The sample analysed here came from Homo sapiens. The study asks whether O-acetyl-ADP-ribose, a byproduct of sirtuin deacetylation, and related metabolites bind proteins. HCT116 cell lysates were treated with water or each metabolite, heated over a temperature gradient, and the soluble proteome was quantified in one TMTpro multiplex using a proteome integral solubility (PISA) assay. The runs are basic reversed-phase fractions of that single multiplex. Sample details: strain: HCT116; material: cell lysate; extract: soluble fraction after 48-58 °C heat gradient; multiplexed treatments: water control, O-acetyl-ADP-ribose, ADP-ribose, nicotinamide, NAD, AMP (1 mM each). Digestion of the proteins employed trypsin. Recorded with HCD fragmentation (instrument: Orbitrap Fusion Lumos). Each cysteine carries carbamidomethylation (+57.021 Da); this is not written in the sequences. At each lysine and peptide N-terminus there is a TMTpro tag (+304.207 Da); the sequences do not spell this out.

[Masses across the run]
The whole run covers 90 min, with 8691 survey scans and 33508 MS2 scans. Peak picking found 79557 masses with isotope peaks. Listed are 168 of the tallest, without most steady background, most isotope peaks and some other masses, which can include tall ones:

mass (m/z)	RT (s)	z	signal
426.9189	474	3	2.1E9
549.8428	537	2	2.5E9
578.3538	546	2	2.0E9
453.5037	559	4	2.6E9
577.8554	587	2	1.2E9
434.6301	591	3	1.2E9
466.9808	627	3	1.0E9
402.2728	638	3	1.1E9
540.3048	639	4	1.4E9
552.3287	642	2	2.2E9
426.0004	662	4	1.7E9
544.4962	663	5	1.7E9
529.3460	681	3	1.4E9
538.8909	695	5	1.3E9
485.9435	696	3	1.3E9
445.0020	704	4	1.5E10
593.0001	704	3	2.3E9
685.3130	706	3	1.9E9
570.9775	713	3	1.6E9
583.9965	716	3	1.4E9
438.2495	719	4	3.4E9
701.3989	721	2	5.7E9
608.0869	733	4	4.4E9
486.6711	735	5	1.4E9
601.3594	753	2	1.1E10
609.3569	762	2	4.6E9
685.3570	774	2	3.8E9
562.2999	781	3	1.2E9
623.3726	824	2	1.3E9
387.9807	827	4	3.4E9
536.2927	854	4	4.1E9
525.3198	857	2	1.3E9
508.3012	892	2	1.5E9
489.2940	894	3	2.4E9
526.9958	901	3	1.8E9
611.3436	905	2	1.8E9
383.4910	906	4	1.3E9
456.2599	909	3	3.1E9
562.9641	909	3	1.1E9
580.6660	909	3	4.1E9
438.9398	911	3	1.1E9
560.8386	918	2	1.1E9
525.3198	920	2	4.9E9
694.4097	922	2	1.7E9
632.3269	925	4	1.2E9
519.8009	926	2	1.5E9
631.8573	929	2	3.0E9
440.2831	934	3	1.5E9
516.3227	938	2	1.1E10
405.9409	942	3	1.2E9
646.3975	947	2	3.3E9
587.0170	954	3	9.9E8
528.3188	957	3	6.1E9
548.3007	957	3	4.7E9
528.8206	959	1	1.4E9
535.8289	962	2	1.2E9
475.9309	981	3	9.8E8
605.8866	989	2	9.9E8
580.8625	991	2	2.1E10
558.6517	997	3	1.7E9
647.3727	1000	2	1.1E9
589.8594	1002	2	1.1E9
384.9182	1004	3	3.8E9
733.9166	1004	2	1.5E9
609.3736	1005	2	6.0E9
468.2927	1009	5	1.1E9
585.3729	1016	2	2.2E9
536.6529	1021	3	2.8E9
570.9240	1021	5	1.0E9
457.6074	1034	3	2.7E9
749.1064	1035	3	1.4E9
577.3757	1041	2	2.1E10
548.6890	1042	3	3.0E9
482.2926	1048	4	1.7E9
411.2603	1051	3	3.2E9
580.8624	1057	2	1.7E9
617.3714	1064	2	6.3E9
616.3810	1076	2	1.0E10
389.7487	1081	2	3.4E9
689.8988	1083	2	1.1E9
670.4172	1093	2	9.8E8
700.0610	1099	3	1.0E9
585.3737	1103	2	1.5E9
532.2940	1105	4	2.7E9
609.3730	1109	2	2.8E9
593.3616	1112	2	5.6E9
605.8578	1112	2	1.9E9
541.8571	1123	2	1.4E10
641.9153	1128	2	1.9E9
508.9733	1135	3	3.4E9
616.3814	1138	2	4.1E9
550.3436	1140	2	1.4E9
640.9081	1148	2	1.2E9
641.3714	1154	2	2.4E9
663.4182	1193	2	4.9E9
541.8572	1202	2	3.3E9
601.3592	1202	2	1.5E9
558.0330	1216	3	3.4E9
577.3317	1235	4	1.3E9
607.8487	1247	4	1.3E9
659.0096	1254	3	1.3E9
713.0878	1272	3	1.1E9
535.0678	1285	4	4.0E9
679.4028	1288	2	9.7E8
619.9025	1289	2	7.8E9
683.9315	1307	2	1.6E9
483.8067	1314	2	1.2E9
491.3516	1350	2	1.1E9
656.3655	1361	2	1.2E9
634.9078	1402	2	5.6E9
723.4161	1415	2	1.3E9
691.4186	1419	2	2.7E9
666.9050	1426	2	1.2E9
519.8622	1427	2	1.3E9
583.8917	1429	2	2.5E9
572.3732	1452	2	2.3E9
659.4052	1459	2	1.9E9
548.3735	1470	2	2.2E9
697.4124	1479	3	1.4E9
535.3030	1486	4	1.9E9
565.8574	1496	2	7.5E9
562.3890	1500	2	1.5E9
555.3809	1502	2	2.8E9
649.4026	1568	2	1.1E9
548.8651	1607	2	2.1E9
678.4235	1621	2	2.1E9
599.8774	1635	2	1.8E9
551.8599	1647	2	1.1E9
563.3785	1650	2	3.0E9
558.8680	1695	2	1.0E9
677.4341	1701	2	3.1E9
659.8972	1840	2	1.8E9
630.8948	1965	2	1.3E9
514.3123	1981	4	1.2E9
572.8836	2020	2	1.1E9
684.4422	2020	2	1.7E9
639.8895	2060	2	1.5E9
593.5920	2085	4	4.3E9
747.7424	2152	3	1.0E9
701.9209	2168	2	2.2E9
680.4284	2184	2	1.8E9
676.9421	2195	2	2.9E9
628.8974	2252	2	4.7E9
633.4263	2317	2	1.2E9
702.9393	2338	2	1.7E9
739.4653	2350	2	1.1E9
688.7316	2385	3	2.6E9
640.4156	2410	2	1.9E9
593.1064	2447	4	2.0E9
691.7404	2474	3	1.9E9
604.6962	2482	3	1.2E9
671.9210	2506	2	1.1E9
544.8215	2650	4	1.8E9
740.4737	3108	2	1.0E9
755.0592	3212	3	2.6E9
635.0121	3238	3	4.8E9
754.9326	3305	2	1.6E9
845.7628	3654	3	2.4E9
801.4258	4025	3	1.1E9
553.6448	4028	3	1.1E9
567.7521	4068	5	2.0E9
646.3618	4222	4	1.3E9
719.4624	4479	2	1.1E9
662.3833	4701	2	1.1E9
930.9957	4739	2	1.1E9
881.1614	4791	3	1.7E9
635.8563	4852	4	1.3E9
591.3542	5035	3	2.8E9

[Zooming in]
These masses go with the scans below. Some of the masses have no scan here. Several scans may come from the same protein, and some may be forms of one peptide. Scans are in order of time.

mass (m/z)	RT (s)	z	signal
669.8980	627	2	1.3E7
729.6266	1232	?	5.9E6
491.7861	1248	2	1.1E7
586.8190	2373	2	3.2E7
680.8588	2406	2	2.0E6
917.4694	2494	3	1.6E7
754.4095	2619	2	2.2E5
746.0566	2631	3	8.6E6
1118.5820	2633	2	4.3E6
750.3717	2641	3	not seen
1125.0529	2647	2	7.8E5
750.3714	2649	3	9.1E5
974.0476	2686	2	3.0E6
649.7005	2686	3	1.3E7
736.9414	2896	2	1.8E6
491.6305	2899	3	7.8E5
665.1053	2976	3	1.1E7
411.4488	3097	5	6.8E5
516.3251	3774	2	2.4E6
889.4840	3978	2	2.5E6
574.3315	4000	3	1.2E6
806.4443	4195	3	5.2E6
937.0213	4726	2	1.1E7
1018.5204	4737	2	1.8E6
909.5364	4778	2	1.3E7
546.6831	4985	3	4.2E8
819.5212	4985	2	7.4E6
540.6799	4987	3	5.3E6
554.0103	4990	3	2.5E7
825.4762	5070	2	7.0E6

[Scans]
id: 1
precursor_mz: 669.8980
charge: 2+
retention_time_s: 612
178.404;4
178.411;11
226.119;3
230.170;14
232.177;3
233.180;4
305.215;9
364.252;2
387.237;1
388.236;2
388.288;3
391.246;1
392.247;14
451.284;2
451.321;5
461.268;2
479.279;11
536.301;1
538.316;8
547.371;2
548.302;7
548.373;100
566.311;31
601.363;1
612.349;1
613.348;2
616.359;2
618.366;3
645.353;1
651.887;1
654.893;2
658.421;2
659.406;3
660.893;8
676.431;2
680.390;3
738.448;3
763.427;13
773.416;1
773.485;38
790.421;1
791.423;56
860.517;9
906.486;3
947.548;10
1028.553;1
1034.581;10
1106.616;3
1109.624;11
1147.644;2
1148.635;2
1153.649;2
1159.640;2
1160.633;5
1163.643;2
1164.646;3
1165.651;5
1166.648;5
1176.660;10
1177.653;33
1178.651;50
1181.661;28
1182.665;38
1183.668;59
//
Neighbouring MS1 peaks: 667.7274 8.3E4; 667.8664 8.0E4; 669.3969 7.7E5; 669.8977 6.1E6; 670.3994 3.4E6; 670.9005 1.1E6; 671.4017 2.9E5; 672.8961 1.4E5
Top hit: SSSPQPK
ID confidence: very strong, 99%
Peak annotations: 226.119 (int PQ), 305.215 (tag ion), 364.252 (a1), 392.247 (b1), 451.284 (a2), 451.321 (y1), 461.268 (b2-H2O), 479.279 (b2), 538.316 (a3), 548.302 (b3-H2O), 548.373 (y2), 566.311 (b3), 645.353 (b4-H2O), 658.421 (y3-H2O), 659.406 (y3-NH3), 660.893 (parent-H2O²⁺), 676.431 (y3), 763.427 (a5), 773.416 (b5-H2O), 773.485 (y4), 791.423 (b5), 860.517 (y5), 947.548 (y6)

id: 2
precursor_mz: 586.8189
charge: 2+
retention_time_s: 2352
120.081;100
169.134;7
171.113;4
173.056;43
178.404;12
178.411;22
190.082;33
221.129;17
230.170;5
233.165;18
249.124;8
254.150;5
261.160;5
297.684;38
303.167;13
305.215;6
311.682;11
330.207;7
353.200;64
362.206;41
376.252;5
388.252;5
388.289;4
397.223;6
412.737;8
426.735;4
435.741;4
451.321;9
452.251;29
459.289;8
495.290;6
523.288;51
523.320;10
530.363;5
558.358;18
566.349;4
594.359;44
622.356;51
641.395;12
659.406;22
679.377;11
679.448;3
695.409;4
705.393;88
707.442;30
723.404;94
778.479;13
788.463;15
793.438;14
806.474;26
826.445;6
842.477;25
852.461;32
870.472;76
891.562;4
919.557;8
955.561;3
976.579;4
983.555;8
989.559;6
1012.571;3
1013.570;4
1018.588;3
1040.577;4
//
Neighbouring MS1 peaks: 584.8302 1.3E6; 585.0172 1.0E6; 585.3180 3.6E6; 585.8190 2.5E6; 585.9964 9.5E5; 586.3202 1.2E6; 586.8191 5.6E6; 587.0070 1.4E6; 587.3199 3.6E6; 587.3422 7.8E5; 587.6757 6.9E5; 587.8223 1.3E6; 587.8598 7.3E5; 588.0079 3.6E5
Top hit: M(ox)AVTFIGN
ID confidence: very strong, 99%
Peak annotations: 120.081 (Imm-F), 171.113 (int AV), 173.056 (y2-NH3), 190.082 (y2), 221.129 (int TF-CO), 233.165 (int FI-CO), 249.124 (int TF), 261.160 (int FI), 303.167 (y3), 305.215 (tag ion), 362.206 (int TFI), 452.251 (b1), 459.289 (b2-CH4SO), 495.290 (a2), 523.288 (b2), 558.358 (b3-CH4SO), 594.359 (a3), 622.356 (b3), 659.406 (b4-CH4SO), 695.409 (a4), 705.393 (b4-H2O), 723.404 (b4), 806.474 (b5-CH4SO), 842.477 (a5), 852.461 (b5-H2O), 870.472 (b5), 919.557 (b6-CH4SO), 955.561 (a6), 976.579 (b7-CH4SO), 983.555 (b6), 1040.577 (b7)

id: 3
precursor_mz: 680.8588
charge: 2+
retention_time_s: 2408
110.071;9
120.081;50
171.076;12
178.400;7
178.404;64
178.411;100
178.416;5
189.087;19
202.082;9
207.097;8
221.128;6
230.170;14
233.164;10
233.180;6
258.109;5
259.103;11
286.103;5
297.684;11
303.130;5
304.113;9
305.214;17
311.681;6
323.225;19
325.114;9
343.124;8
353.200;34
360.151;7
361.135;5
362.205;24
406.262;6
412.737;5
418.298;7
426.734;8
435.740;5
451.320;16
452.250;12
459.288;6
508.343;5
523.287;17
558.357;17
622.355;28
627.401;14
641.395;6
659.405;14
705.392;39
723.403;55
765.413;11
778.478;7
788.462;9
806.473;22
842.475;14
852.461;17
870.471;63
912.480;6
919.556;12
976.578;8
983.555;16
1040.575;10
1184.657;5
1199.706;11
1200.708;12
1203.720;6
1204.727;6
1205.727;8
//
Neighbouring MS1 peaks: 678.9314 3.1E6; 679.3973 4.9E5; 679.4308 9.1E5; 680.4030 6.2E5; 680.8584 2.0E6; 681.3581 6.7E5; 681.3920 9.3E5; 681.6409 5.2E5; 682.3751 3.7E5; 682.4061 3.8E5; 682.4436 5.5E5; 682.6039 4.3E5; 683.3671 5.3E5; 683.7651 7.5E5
Against scan 2, this peptide measures about 188.08 Da heavier. Recurring here: that scan's b1, b2, b3, b4, b5, b6 and b7.
Top hit: M(ox)AVTFIGNST
ID confidence: very strong, 99%
Peak annotations: 120.081 (Imm-F), 189.087 (y2-H2O), 207.097 (y2), 259.103 (int GNS), 303.130 (y3-H2O), 304.113 (y3-NH3), 305.214 (tag ion), 360.151 (y4-H2O), 361.135 (y4-NH3), 362.205 (int TFI), 452.250 (b1), 459.288 (b2-CH4SO), 523.287 (b2), 558.357 (b3-CH4SO), 622.355 (b3), 659.405 (b4-CH4SO), 705.392 (b4-H2O), 723.403 (b4), 806.473 (b5-CH4SO), 842.475 (a5), 852.461 (b5-H2O), 870.471 (b5), 919.556 (b6-CH4SO), 976.578 (b7-CH4SO), 983.555 (b6), 1040.575 (b7)

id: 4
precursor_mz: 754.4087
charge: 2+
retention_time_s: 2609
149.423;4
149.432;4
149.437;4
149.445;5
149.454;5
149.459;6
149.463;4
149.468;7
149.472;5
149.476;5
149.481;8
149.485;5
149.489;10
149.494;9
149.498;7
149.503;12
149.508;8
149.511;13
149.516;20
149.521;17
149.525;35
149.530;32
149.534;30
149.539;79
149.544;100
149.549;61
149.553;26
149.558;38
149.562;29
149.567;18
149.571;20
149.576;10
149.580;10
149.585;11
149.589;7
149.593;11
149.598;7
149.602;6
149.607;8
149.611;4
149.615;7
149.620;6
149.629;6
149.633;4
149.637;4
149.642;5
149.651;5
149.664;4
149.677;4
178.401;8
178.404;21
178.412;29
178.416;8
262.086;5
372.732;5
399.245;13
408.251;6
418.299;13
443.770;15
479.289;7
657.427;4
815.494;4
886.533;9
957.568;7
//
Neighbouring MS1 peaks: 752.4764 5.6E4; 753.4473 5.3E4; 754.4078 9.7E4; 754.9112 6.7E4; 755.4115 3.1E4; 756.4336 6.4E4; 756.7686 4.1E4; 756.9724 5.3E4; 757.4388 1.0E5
Top hit: IPAASAAAM(ox)NLAS
ID confidence: moderate, 75%
Peak annotations: 418.299 (b1), 657.427 (b4), 815.494 (b6), 886.533 (b7), 957.568 (b8)

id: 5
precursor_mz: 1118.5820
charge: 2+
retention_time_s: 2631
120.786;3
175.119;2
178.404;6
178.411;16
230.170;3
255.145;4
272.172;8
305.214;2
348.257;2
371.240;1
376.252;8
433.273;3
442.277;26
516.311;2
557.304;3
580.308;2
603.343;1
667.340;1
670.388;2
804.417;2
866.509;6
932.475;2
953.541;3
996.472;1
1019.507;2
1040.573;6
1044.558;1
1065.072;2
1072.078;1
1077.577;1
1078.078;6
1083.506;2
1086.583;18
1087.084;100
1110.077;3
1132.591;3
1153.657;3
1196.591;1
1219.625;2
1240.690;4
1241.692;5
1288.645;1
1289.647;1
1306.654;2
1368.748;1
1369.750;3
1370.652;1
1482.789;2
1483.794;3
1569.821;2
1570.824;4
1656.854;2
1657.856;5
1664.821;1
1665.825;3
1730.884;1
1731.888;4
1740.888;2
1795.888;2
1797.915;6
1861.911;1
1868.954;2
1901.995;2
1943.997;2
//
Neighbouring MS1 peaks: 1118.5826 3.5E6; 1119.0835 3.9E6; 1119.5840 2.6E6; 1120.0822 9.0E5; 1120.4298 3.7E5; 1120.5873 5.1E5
Top hit: AGM(ox)SSNQSISSPVLDAVPR
ID confidence: very strong, 99%
Peak annotations: 175.119 (y1), 255.145 (y2-NH3), 272.172 (y2), 305.214 (tag ion), 348.257 (a1), 371.240 (y3), 376.252 (b1), 433.273 (b2), 442.277 (y4), 516.311 (b3-CH4SO), 557.304 (y5), 580.308 (b3), 603.343 (b4-CH4SO), 667.340 (b4), 670.388 (y6), 804.417 (b6-CH4SO), 866.509 (y8), 932.475 (b7-CH4SO), 953.541 (y9), 996.472 (b7), 1019.507 (b8-CH4SO), 1040.573 (y10), 1083.506 (b8), 1086.583 (parent-CH4SO²⁺), 1110.077 (parent-NH3²⁺), 1132.591 (b9-CH4SO), 1153.657 (y11), 1196.591 (b9), 1219.625 (b10-CH4SO), 1240.690 (y12), 1241.692 (y12 M+1), 1306.654 (b11-CH4SO), 1368.748 (y13), 1370.652 (b11), 1482.789 (y14), 1483.794 (y14 M+1), 1569.821 (y15), 1570.824 (y15 M+1), 1656.854 (y16), 1730.884 (b15-CH4SO)

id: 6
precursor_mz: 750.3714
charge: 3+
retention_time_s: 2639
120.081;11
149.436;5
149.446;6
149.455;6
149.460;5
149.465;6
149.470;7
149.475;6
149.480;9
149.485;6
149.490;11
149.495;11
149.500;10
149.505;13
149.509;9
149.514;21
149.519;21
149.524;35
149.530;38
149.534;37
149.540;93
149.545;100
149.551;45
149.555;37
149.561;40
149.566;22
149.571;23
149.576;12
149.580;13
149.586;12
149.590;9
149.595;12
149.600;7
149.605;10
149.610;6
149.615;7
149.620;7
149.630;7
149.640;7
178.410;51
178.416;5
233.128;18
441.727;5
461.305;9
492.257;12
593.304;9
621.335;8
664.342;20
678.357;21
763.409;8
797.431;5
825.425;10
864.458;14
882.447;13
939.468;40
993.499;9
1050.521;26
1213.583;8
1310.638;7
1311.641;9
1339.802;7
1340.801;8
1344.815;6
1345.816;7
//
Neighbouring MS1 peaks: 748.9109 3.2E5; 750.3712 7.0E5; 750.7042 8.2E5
Top hit: GVCGFGGPYGETVATGPYR
ID confidence: very strong, 99%
Peak annotations: 120.081 (Imm-F), 461.305 (b2), 492.257 (y4), 593.304 (y5), 621.335 (b3), 664.342 (y6), 678.357 (b4), 763.409 (y7), 797.431 (a5), 825.425 (b5), 864.458 (y8), 882.447 (b6), 939.468 (b7), 993.499 (y9), 1050.521 (y10), 1213.583 (y11), 1310.638 (y12), 1311.641 (y12 M+1)

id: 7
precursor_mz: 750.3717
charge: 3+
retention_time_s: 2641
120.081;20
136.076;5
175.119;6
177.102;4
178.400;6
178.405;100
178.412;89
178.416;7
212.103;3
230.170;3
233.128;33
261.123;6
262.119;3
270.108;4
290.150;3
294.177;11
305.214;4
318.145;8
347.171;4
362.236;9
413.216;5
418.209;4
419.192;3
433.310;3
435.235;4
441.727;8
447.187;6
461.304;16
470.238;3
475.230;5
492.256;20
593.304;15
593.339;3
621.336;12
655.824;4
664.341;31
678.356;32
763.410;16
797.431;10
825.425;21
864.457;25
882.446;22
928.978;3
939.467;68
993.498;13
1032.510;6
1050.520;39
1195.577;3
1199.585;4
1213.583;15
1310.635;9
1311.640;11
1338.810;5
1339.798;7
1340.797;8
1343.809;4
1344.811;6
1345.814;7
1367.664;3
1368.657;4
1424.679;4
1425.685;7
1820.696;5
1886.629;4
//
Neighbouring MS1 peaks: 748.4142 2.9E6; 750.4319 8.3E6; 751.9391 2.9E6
The same precursor as scan 6 and at about the same time. The peaks in common include that scan's y5, y6, y7, y8, y9, y10, y11 and y12.
Top hit: GVCGFGGPYGETVATGPYR
ID confidence: very strong, 99%
Peak annotations: 120.081 (Imm-F), 136.076 (Imm-Y), 175.119 (y1), 212.103 (int GGP), 233.128 (int PY-CO), 261.123 (int PY), 262.119 (int GFG), 305.214 (tag ion), 318.145 (int GPY), 362.236 (b1), 418.209 (y3-NH3), 419.192 (int TGPY), 433.310 (a2), 435.235 (y3), 447.187 (int PYGE), 461.304 (b2), 475.230 (y4-NH3), 492.256 (y4), 593.304 (y5), 593.339 (a3), 621.336 (b3), 655.824 (y12²⁺), 664.341 (y6), 678.356 (b4), 763.410 (y7), 797.431 (a5), 825.425 (b5), 864.457 (y8), 882.446 (b6), 939.467 (b7), 993.498 (y9), 1032.510 (y10-H2O), 1050.520 (y10), 1195.577 (y11-H2O), 1199.585 (b9), 1213.583 (y11), 1310.635 (y12), 1311.640 (y12 M+1), 1367.664 (y13), 1368.657 (y13 M+1), 1424.679 (y14), 1425.685 (y14 M+1)

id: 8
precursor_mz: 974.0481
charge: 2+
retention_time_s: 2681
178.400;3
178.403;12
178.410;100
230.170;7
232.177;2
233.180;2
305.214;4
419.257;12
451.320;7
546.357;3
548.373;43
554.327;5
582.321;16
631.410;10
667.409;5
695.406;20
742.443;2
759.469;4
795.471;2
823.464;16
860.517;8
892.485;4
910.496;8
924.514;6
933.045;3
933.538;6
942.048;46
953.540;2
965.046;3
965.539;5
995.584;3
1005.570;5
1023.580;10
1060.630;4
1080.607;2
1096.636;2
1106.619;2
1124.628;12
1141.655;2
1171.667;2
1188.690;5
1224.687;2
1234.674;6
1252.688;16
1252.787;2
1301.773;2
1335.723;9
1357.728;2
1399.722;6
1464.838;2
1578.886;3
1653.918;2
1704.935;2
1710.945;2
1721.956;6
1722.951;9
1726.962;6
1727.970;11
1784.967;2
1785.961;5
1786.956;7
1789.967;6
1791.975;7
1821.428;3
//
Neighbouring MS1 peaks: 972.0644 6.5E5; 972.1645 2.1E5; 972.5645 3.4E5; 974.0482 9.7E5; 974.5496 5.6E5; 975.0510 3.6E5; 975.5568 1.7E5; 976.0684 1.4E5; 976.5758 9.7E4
Top hit: NYIQSLTQM(ox)PK
ID confidence: very strong, 99%
Peak annotations: 305.214 (tag ion), 419.257 (b1), 451.320 (y1), 548.373 (y2), 554.327 (a2), 582.321 (b2), 631.410 (y3-CH4SO), 667.409 (a3), 695.406 (b3), 759.469 (y4-CH4SO), 795.471 (a4), 823.464 (b4), 860.517 (y5-CH4SO), 892.485 (b5-H2O), 910.496 (b5), 924.514 (y5), 942.048 (parent-CH4SO²⁺), 965.046 (parent-H2O²⁺), 965.539 (parent-NH3²⁺), 995.584 (a6), 1005.570 (b6-H2O), 1023.580 (b6), 1060.630 (y7-CH4SO), 1096.636 (a7), 1106.619 (b7-H2O), 1124.628 (b7), 1188.690 (y8-CH4SO), 1224.687 (a8), 1234.674 (b8-H2O), 1252.688 (b8), 1301.773 (y9-CH4SO), 1335.723 (b9-CH4SO), 1399.722 (b9), 1464.838 (y10-CH4SO)

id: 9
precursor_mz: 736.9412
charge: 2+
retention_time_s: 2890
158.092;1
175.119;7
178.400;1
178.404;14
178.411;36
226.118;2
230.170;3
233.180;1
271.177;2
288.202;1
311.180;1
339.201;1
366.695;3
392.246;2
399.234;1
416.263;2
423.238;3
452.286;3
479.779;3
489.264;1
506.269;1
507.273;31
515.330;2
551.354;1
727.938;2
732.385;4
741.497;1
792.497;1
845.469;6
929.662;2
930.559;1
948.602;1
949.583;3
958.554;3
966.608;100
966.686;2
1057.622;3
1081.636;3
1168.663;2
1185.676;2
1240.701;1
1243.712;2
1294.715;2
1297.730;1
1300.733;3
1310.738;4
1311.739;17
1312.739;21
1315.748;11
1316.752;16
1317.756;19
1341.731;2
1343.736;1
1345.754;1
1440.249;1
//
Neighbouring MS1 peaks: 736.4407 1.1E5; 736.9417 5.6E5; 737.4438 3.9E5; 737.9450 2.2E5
Top hit: SDPQLIVQLR
ID confidence: very strong, 99%
Peak annotations: 158.092 (y1-NH3), 175.119 (y1), 226.118 (int PQ), 271.177 (y2-NH3), 288.202 (y2), 339.201 (int PQL), 392.246 (b1), 399.234 (y3-NH3), 416.263 (y3), 452.286 (int PQLI), 489.264 (b2-H2O), 507.273 (b2), 515.330 (y4), 551.354 (int PQLIV), 727.938 (parent-H2O²⁺), 732.385 (b4), 741.497 (y6), 845.469 (b5), 930.559 (a6), 949.583 (y8-NH3), 958.554 (b6), 966.608 (y8), 1057.622 (b7), 1081.636 (y9), 1168.663 (b8-NH3), 1185.676 (b8)

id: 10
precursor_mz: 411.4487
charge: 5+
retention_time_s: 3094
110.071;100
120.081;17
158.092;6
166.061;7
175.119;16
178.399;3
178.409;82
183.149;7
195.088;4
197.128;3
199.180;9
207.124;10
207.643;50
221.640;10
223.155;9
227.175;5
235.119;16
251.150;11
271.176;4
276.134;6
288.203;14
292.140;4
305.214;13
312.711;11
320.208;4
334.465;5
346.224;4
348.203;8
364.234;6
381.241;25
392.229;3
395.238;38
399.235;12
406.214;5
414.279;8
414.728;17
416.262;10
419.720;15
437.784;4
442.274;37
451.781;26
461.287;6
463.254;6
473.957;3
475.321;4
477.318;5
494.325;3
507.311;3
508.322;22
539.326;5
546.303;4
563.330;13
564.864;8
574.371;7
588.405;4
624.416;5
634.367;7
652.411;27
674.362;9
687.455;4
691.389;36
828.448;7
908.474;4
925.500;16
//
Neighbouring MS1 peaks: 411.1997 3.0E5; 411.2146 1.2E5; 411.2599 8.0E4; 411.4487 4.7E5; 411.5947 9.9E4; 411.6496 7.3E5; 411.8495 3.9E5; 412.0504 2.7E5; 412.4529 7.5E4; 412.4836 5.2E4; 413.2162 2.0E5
Top hit: HPLHLLIPHGAFQIR
ID confidence: very strong, 99%
Peak annotations: 110.071 (Imm-H), 120.081 (Imm-F), 158.092 (y1-NH3), 175.119 (y1), 195.088 (int HG), 199.180 (int LL-CO), 207.124 (int PH-CO), 221.640 (b1²⁺), 223.155 (int LH-CO), 227.175 (int LL), 235.119 (int PH), 251.150 (int LH), 271.176 (y2-NH3), 276.134 (int FQ), 288.203 (y2), 292.140 (int PHG), 305.214 (tag ion), 348.203 (int PLH), 364.234 (int LHL), 395.238 (b4²⁺), 399.235 (y3-NH3), 406.214 (y7-NH3²⁺), 414.279 (a1), 414.728 (y7²⁺), 416.262 (y3), 442.274 (b1), 451.781 (b5²⁺), 461.287 (int PLHL), 463.254 (y8²⁺), 473.957 (b10³⁺), 477.318 (int LHLL), 508.322 (b6²⁺), 539.326 (b2), 546.303 (y4-NH3), 563.330 (y4), 564.864 (b7²⁺), 574.371 (int PLHLL), 624.416 (a3), 634.367 (y5), 652.411 (b3), 674.362 (y6-NH3), 687.455 (int PLHLLI), 691.389 (y6), 828.448 (y7), 908.474 (y8-NH3), 925.500 (y8)

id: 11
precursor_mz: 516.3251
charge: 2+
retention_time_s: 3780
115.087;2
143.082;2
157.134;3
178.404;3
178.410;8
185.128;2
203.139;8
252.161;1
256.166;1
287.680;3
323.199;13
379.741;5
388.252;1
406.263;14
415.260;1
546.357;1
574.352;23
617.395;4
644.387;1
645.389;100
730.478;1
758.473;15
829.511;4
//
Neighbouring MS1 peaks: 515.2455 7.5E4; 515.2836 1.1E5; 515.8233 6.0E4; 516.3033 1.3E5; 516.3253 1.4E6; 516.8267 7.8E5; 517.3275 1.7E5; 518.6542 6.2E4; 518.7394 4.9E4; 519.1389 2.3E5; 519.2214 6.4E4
Top hit: TPAALAAL
ID confidence: very strong, 99%
Peak annotations: 115.087 (int AA-CO), 143.082 (int AA), 185.128 (y2-H2O), 203.139 (y2), 256.166 (y3-H2O), 406.263 (b1), 546.357 (a3), 574.352 (b3), 617.395 (a4), 645.389 (b4), 730.478 (a5), 758.473 (b5), 829.511 (b6)

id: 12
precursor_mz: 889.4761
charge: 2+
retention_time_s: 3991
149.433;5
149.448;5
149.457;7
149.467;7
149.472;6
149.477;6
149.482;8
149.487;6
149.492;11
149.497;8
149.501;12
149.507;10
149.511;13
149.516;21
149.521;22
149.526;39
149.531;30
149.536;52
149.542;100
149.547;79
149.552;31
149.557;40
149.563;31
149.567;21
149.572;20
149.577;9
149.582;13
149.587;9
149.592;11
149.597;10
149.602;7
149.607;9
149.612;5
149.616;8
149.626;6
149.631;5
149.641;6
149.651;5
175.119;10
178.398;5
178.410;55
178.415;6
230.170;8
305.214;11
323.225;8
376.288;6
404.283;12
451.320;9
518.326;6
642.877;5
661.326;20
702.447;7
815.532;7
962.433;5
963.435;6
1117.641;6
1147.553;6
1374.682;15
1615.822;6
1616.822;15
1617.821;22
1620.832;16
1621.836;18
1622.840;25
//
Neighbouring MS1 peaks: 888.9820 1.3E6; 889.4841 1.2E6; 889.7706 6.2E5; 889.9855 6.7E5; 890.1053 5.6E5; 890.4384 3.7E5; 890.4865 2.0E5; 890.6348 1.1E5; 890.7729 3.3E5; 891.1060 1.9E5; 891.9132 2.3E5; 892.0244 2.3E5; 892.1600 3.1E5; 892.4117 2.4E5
Top hit: no reliable match

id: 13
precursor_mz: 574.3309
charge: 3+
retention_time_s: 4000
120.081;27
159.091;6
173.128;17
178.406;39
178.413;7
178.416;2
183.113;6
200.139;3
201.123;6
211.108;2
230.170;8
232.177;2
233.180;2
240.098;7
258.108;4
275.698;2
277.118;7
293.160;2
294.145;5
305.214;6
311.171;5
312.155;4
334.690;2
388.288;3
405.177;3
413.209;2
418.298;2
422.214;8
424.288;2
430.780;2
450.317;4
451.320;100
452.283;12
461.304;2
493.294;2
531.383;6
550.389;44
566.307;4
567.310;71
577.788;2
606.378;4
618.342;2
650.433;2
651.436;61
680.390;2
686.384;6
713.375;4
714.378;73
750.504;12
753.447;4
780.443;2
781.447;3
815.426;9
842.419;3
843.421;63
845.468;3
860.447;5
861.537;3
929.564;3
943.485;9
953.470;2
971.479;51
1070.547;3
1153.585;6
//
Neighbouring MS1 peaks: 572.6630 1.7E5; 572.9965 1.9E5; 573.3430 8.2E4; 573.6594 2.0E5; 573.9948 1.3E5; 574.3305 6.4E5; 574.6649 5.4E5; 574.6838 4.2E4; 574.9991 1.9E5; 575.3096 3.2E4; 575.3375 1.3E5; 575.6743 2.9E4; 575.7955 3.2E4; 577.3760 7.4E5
Top hit: FDFEQVTVK
ID confidence: very strong, 99%
Peak annotations: 120.081 (Imm-F), 173.128 (int VT-CO), 183.113 (int VT-H2O), 201.123 (int VT), 240.098 (int EQ-H2O), 258.108 (int EQ), 275.698 (y2²⁺), 277.118 (int FE), 305.214 (tag ion), 405.177 (int FEQ), 424.288 (a1), 430.780 (y5-H2O²⁺), 451.320 (y1), 452.283 (b1), 550.389 (y2), 567.310 (b2), 651.436 (y3), 686.384 (a3), 714.378 (b3), 750.504 (y4), 815.426 (a4), 843.421 (b4), 861.537 (y5-NH3), 943.485 (a5), 953.470 (b5-H2O), 971.479 (b5), 1070.547 (b6), 1153.585 (b7-H2O)

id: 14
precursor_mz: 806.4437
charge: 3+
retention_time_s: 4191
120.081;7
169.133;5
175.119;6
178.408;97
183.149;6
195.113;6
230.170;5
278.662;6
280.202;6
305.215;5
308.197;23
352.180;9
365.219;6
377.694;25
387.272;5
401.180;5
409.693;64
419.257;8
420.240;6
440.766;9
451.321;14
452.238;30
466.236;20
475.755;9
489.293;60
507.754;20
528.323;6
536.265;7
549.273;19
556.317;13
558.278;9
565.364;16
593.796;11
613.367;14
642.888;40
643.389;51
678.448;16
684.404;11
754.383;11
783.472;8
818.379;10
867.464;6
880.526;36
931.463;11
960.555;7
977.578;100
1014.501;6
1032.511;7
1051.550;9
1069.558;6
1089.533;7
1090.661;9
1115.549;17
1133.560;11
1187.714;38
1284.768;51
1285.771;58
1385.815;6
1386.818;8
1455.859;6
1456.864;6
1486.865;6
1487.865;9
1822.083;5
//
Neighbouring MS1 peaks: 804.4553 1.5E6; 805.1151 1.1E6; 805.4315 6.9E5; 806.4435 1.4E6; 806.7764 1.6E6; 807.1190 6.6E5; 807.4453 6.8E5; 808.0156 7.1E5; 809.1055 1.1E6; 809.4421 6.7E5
Top hit: NHM(ox)DITTPPLPPVAPEVLR
ID confidence: very strong, 99%
Peak annotations: 175.119 (y1), 195.113 (int PP), 278.662 (b2²⁺), 305.215 (tag ion), 308.197 (int PPL), 352.180 (b3²⁺), 365.219 (int PPVA), 387.272 (y3), 401.180 (b4-NH3²⁺), 409.693 (b4²⁺), 419.257 (b1), 440.766 (y8²⁺), 466.236 (b5²⁺), 489.293 (y9²⁺), 507.754 (b6-H2O²⁺), 528.323 (a2), 556.317 (b2), 558.278 (b7-H2O²⁺), 613.367 (y5), 642.888 (y12²⁺), 643.389 (y12²⁺ M+1), 684.404 (y6), 754.383 (b4-CH4SO), 783.472 (y7), 818.379 (b4), 867.464 (b13²⁺), 880.526 (y8), 931.463 (b5), 960.555 (y9-NH3), 977.578 (y9), 1014.501 (b6-H2O), 1032.511 (b6), 1069.558 (b7-CH4SO), 1090.661 (y10), 1115.549 (b7-H2O), 1133.560 (b7), 1187.714 (y11), 1284.768 (y12), 1285.771 (y12 M+1), 1385.815 (y13), 1386.818 (y13 M+1), 1486.865 (y14), 1487.865 (y14 M+1)

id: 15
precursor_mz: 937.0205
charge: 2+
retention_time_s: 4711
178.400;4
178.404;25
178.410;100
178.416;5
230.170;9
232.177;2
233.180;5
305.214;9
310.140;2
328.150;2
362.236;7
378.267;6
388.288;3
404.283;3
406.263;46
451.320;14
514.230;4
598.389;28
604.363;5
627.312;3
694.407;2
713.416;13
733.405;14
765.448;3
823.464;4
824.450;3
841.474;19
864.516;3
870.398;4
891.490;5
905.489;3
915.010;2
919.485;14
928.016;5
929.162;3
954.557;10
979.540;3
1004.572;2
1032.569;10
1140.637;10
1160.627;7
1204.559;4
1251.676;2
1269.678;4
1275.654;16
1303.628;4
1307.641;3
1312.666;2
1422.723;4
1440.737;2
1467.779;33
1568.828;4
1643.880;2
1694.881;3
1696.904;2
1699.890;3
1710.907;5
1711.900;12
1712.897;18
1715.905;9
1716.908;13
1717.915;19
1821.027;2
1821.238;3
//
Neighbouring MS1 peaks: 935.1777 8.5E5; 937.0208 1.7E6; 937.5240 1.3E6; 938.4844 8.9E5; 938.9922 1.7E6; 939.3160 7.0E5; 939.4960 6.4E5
Top hit: TPTEWIQDFK
ID confidence: very strong, 99%
Peak annotations: 305.214 (tag ion), 310.140 (int PTE-H2O), 328.150 (int PTE), 378.267 (a1), 406.263 (b1), 451.320 (y1), 514.230 (int PTEW), 598.389 (y2), 604.363 (b3), 627.312 (int PTEWI), 713.416 (y3), 733.405 (b4), 823.464 (y4-H2O), 824.450 (y4-NH3), 841.474 (y4), 891.490 (a5), 919.485 (b5), 928.016 (parent-H2O²⁺), 954.557 (y5), 1004.572 (a6), 1032.569 (b6), 1140.637 (y6), 1160.627 (b7), 1251.676 (y7-H2O), 1269.678 (y7), 1275.654 (b8), 1422.723 (b9), 1467.779 (y9)

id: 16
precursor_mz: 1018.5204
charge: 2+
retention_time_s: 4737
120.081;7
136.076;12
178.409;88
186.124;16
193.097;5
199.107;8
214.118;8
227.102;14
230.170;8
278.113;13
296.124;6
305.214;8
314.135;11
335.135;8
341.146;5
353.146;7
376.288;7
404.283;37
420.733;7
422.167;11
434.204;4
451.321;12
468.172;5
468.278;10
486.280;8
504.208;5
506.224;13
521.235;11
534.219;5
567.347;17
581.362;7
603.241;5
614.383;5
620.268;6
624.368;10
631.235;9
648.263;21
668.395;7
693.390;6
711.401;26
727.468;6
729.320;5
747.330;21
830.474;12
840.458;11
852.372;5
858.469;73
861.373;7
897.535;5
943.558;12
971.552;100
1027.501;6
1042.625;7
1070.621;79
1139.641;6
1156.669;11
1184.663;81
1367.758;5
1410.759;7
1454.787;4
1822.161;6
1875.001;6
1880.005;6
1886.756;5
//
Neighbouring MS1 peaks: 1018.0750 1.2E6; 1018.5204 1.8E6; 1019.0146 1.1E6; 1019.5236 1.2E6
Top hit: VYGSFLVNPESGYNVS
ID confidence: very strong, 99%
Peak annotations: 120.081 (Imm-F), 136.076 (Imm-Y), 186.124 (int VN-CO), 199.107 (int PE-CO), 214.118 (int VN), 227.102 (int PE), 278.113 (int YN), 296.124 (int PES-H2O), 305.214 (tag ion), 314.135 (int PES), 335.135 (int GYN), 341.146 (int NPE), 376.288 (a1), 404.283 (b1), 422.167 (int SGYN), 434.204 (int GYNV), 521.235 (y5-H2O), 534.219 (int PESGY), 567.347 (b2), 624.368 (b3), 648.263 (int PESGYN), 693.390 (b4-H2O), 711.401 (b4), 830.474 (a5), 840.458 (b5-H2O), 852.372 (y8), 858.469 (b5), 943.558 (a6), 971.552 (b6), 1042.625 (a7), 1070.621 (b7), 1156.669 (a8), 1184.663 (b8), 1410.759 (b10)

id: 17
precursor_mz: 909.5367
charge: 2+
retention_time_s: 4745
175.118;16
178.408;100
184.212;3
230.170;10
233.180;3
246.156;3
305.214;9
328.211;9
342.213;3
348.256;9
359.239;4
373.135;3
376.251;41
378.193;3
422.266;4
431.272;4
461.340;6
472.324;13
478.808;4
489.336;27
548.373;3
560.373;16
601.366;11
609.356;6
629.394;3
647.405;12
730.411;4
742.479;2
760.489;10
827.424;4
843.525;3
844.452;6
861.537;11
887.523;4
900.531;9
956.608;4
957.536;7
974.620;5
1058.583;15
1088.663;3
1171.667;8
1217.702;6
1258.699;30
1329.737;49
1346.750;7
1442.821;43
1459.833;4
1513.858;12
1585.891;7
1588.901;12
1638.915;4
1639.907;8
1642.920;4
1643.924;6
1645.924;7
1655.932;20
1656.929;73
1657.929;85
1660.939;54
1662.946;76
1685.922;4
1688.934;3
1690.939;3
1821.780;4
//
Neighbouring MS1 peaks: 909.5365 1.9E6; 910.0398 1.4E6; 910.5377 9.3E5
Top hit: AIASLTLNEEILAR
ID confidence: very strong, 99%
Peak annotations: 175.118 (y1), 246.156 (y2), 305.214 (tag ion), 342.213 (y3-NH3), 348.256 (a1), 359.239 (y3), 373.135 (int NEE), 376.251 (b1), 461.340 (a2), 472.324 (y4), 489.336 (b2), 560.373 (b3), 601.366 (y5), 629.394 (b4-H2O), 647.405 (b4), 730.411 (y6), 742.479 (b5-H2O), 760.489 (b5), 827.424 (y7-NH3), 843.525 (b6-H2O), 844.452 (y7), 861.537 (b6), 900.531 (parent-H2O²⁺), 956.608 (b7-H2O), 957.536 (y8), 974.620 (b7), 1058.583 (y9), 1088.663 (b8), 1171.667 (y10), 1217.702 (b9), 1258.699 (y11), 1329.737 (y12), 1346.750 (b10), 1442.821 (y13), 1459.833 (b11)

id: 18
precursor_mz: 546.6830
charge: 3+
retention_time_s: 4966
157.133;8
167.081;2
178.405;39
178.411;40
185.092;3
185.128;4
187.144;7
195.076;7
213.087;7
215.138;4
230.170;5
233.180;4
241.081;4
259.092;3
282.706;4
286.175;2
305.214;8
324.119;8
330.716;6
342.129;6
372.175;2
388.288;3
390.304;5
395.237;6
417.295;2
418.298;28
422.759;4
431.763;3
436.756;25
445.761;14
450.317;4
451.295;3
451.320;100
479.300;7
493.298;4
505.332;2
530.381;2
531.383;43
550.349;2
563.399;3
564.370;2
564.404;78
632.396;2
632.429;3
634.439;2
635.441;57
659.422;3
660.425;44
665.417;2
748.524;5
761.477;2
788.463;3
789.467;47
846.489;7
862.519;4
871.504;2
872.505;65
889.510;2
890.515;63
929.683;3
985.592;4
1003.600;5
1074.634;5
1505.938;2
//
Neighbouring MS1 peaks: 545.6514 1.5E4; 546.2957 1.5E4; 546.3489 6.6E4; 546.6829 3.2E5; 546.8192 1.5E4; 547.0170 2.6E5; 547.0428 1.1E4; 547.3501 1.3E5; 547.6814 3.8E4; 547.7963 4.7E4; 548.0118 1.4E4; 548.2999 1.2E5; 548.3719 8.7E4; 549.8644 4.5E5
Top hit: IIEETLALK
ID confidence: very strong, 99%
Peak annotations: 157.133 (int LA-CO), 185.128 (int LA), 187.144 (int TL-CO), 215.138 (int TL), 241.081 (int EE-H2O), 259.092 (int EE), 282.706 (y2²⁺), 286.175 (int TLA), 305.214 (tag ion), 372.175 (int IEE), 390.304 (a1), 418.298 (b1), 451.320 (y1), 531.383 (b2), 564.404 (y2), 632.429 (a3), 635.441 (y3), 660.425 (b3), 748.524 (y4), 761.477 (a4), 789.467 (b4), 862.519 (a5), 872.505 (b5-H2O), 890.515 (b5), 985.592 (b6-H2O), 1003.600 (b6), 1074.634 (b7)

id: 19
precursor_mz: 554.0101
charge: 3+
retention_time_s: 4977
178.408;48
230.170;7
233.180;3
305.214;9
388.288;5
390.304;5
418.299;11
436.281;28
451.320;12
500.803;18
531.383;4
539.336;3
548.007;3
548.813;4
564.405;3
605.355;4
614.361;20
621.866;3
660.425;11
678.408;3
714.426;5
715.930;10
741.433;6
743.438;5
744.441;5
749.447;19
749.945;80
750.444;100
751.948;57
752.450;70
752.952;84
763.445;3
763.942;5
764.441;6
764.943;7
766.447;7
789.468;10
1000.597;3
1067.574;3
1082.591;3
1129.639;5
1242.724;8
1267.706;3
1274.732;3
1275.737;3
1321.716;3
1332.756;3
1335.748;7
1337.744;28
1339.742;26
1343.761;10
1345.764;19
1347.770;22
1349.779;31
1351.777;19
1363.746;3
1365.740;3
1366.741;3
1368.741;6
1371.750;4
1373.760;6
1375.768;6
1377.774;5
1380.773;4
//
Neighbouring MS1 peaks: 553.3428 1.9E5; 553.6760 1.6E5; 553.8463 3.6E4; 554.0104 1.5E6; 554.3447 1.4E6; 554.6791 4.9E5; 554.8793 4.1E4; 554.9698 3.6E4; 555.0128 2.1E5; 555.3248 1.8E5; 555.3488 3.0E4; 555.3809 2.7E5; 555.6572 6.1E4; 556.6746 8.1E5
Top hit: unassigned

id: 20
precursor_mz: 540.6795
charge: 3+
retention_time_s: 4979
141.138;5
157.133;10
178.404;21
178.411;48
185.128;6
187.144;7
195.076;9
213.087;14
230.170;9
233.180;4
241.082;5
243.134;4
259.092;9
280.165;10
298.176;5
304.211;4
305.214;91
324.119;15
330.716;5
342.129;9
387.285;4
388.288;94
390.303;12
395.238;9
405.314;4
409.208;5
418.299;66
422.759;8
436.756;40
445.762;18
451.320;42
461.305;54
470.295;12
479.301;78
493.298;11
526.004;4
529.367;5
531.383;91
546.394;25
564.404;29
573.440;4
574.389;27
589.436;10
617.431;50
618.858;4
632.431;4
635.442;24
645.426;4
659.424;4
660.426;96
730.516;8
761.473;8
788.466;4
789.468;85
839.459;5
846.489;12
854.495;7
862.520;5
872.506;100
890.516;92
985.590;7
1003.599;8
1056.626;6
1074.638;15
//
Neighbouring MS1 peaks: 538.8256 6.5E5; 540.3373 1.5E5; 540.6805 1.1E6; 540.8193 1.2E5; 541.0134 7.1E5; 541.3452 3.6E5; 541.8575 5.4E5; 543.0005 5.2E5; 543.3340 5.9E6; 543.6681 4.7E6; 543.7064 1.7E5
Top hit: no confident match

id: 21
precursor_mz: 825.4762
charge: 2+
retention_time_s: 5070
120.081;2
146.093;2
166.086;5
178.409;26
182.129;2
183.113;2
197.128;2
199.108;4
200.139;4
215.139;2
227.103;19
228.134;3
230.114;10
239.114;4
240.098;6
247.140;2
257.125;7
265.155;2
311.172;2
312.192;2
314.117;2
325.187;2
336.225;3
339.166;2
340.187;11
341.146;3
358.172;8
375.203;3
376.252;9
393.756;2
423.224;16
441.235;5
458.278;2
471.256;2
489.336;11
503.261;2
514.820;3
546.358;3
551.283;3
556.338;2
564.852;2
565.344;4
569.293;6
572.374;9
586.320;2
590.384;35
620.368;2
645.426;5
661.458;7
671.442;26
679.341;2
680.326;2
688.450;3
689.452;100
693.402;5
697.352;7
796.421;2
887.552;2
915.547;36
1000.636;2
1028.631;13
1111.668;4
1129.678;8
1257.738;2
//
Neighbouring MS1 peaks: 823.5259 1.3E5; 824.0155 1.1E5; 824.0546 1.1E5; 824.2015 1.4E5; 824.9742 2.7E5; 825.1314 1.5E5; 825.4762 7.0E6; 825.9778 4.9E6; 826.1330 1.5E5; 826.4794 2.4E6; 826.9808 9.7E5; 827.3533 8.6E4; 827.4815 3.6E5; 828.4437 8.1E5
Top hit: ALTVPELTQQVF
ID confidence: very strong, 99%
Peak annotations: 120.081 (Imm-F), 166.086 (y1), 197.128 (int VP), 199.108 (int PE-CO), 200.139 (int QV-CO), 215.139 (int LT), 227.103 (int PE), 228.134 (int QV), 230.114 (int TQ), 257.125 (int QQ), 265.155 (y2), 340.187 (int PEL), 358.172 (int TQQ), 375.203 (y3-H2O), 376.252 (b1), 441.235 (int PELT), 471.256 (int LTQQ), 489.336 (b2), 503.261 (y4-H2O), 569.293 (int PELTQ), 572.374 (b3-H2O), 590.384 (b3), 661.458 (a4), 671.442 (b4-H2O), 689.452 (b4), 697.352 (int PELTQQ), 887.552 (a6), 915.547 (b6), 1000.636 (a7), 1028.631 (b7), 1111.668 (b8-H2O), 1129.678 (b8), 1257.738 (b9)

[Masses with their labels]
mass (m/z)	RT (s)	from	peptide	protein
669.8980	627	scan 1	SSSPQPK	SRRM2 (or a close relative)
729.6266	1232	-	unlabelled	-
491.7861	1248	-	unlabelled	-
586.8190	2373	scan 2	M(ox)AVTFIGN	TUBB
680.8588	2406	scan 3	M(ox)AVTFIGNST	TUBB
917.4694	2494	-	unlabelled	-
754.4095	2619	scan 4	IPAASAAAM(ox)NLAS (uncertain)	SRRM2, if the peptide is right
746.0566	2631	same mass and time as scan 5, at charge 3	AGM(ox)SSNQSISSPVLDAVPR	SRRM2
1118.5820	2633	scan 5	AGM(ox)SSNQSISSPVLDAVPR	SRRM2
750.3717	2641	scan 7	GVCGFGGPYGETVATGPYR	FAM120A
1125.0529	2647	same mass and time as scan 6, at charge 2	GVCGFGGPYGETVATGPYR	FAM120A
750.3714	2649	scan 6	GVCGFGGPYGETVATGPYR	FAM120A
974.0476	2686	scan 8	NYIQSLTQM(ox)PK	MAPK14
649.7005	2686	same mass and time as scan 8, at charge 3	NYIQSLTQM(ox)PK	MAPK14
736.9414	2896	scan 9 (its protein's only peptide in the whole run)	SDPQLIVQLR	TRADD (rests on one peptide)
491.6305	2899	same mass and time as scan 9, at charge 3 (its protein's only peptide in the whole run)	SDPQLIVQLR	TRADD (rests on one peptide)
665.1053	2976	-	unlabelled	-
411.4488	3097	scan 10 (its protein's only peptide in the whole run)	HPLHLLIPHGAFQIR	RLIG1 (rests on one peptide)
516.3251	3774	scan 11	TPAALAAL	SRRM2
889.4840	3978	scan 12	unlabelled	-
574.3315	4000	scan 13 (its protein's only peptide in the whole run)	FDFEQVTVK	DGCR8 (rests on one peptide)
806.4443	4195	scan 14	NHM(ox)DITTPPLPPVAPEVLR	FAM120A
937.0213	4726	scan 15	TPTEWIQDFK	THEM4
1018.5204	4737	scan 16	VYGSFLVNPESGYNVS	ARPC2
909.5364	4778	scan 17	AIASLTLNEEILAR	CAPN2
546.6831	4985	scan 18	IIEETLALK	ARPC2
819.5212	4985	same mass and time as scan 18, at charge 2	IIEETLALK	ARPC2
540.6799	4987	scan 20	unlabelled	-
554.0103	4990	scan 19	unlabelled	-
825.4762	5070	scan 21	ALTVPELTQQVF	TUBB

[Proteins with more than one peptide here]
- Scans 1, 5 and 11: 3 peptides of Serine/arginine repetitive matrix protein 2 (SRRM2, Q9UQ35). These scans cover residues 912-918, 1394-1412 and 2302-2309 of its 2752 residues. 1 of the peptides could also come from a close relative. Scan 4 may belong here too.
- Scans 2, 3 and 21: 3 peptides of Tubulin beta chain (TUBB, P07437). These scans cover residues 283-294 and 363-372 of its 444 residues.
- Scans 6, 7 and 14: 2 peptides of Constitutive coactivator of PPAR-gamma-like protein 1 (FAM120A, Q9NZB2). These scans cover residues 539-557 and 890-908 of its 1118 residues.
- Scans 16 and 18: 2 peptides of Actin-related protein 2/3 complex subunit 2 (ARPC2, O15144). These scans cover residues 10-18 and 79-94 of its 300 residues.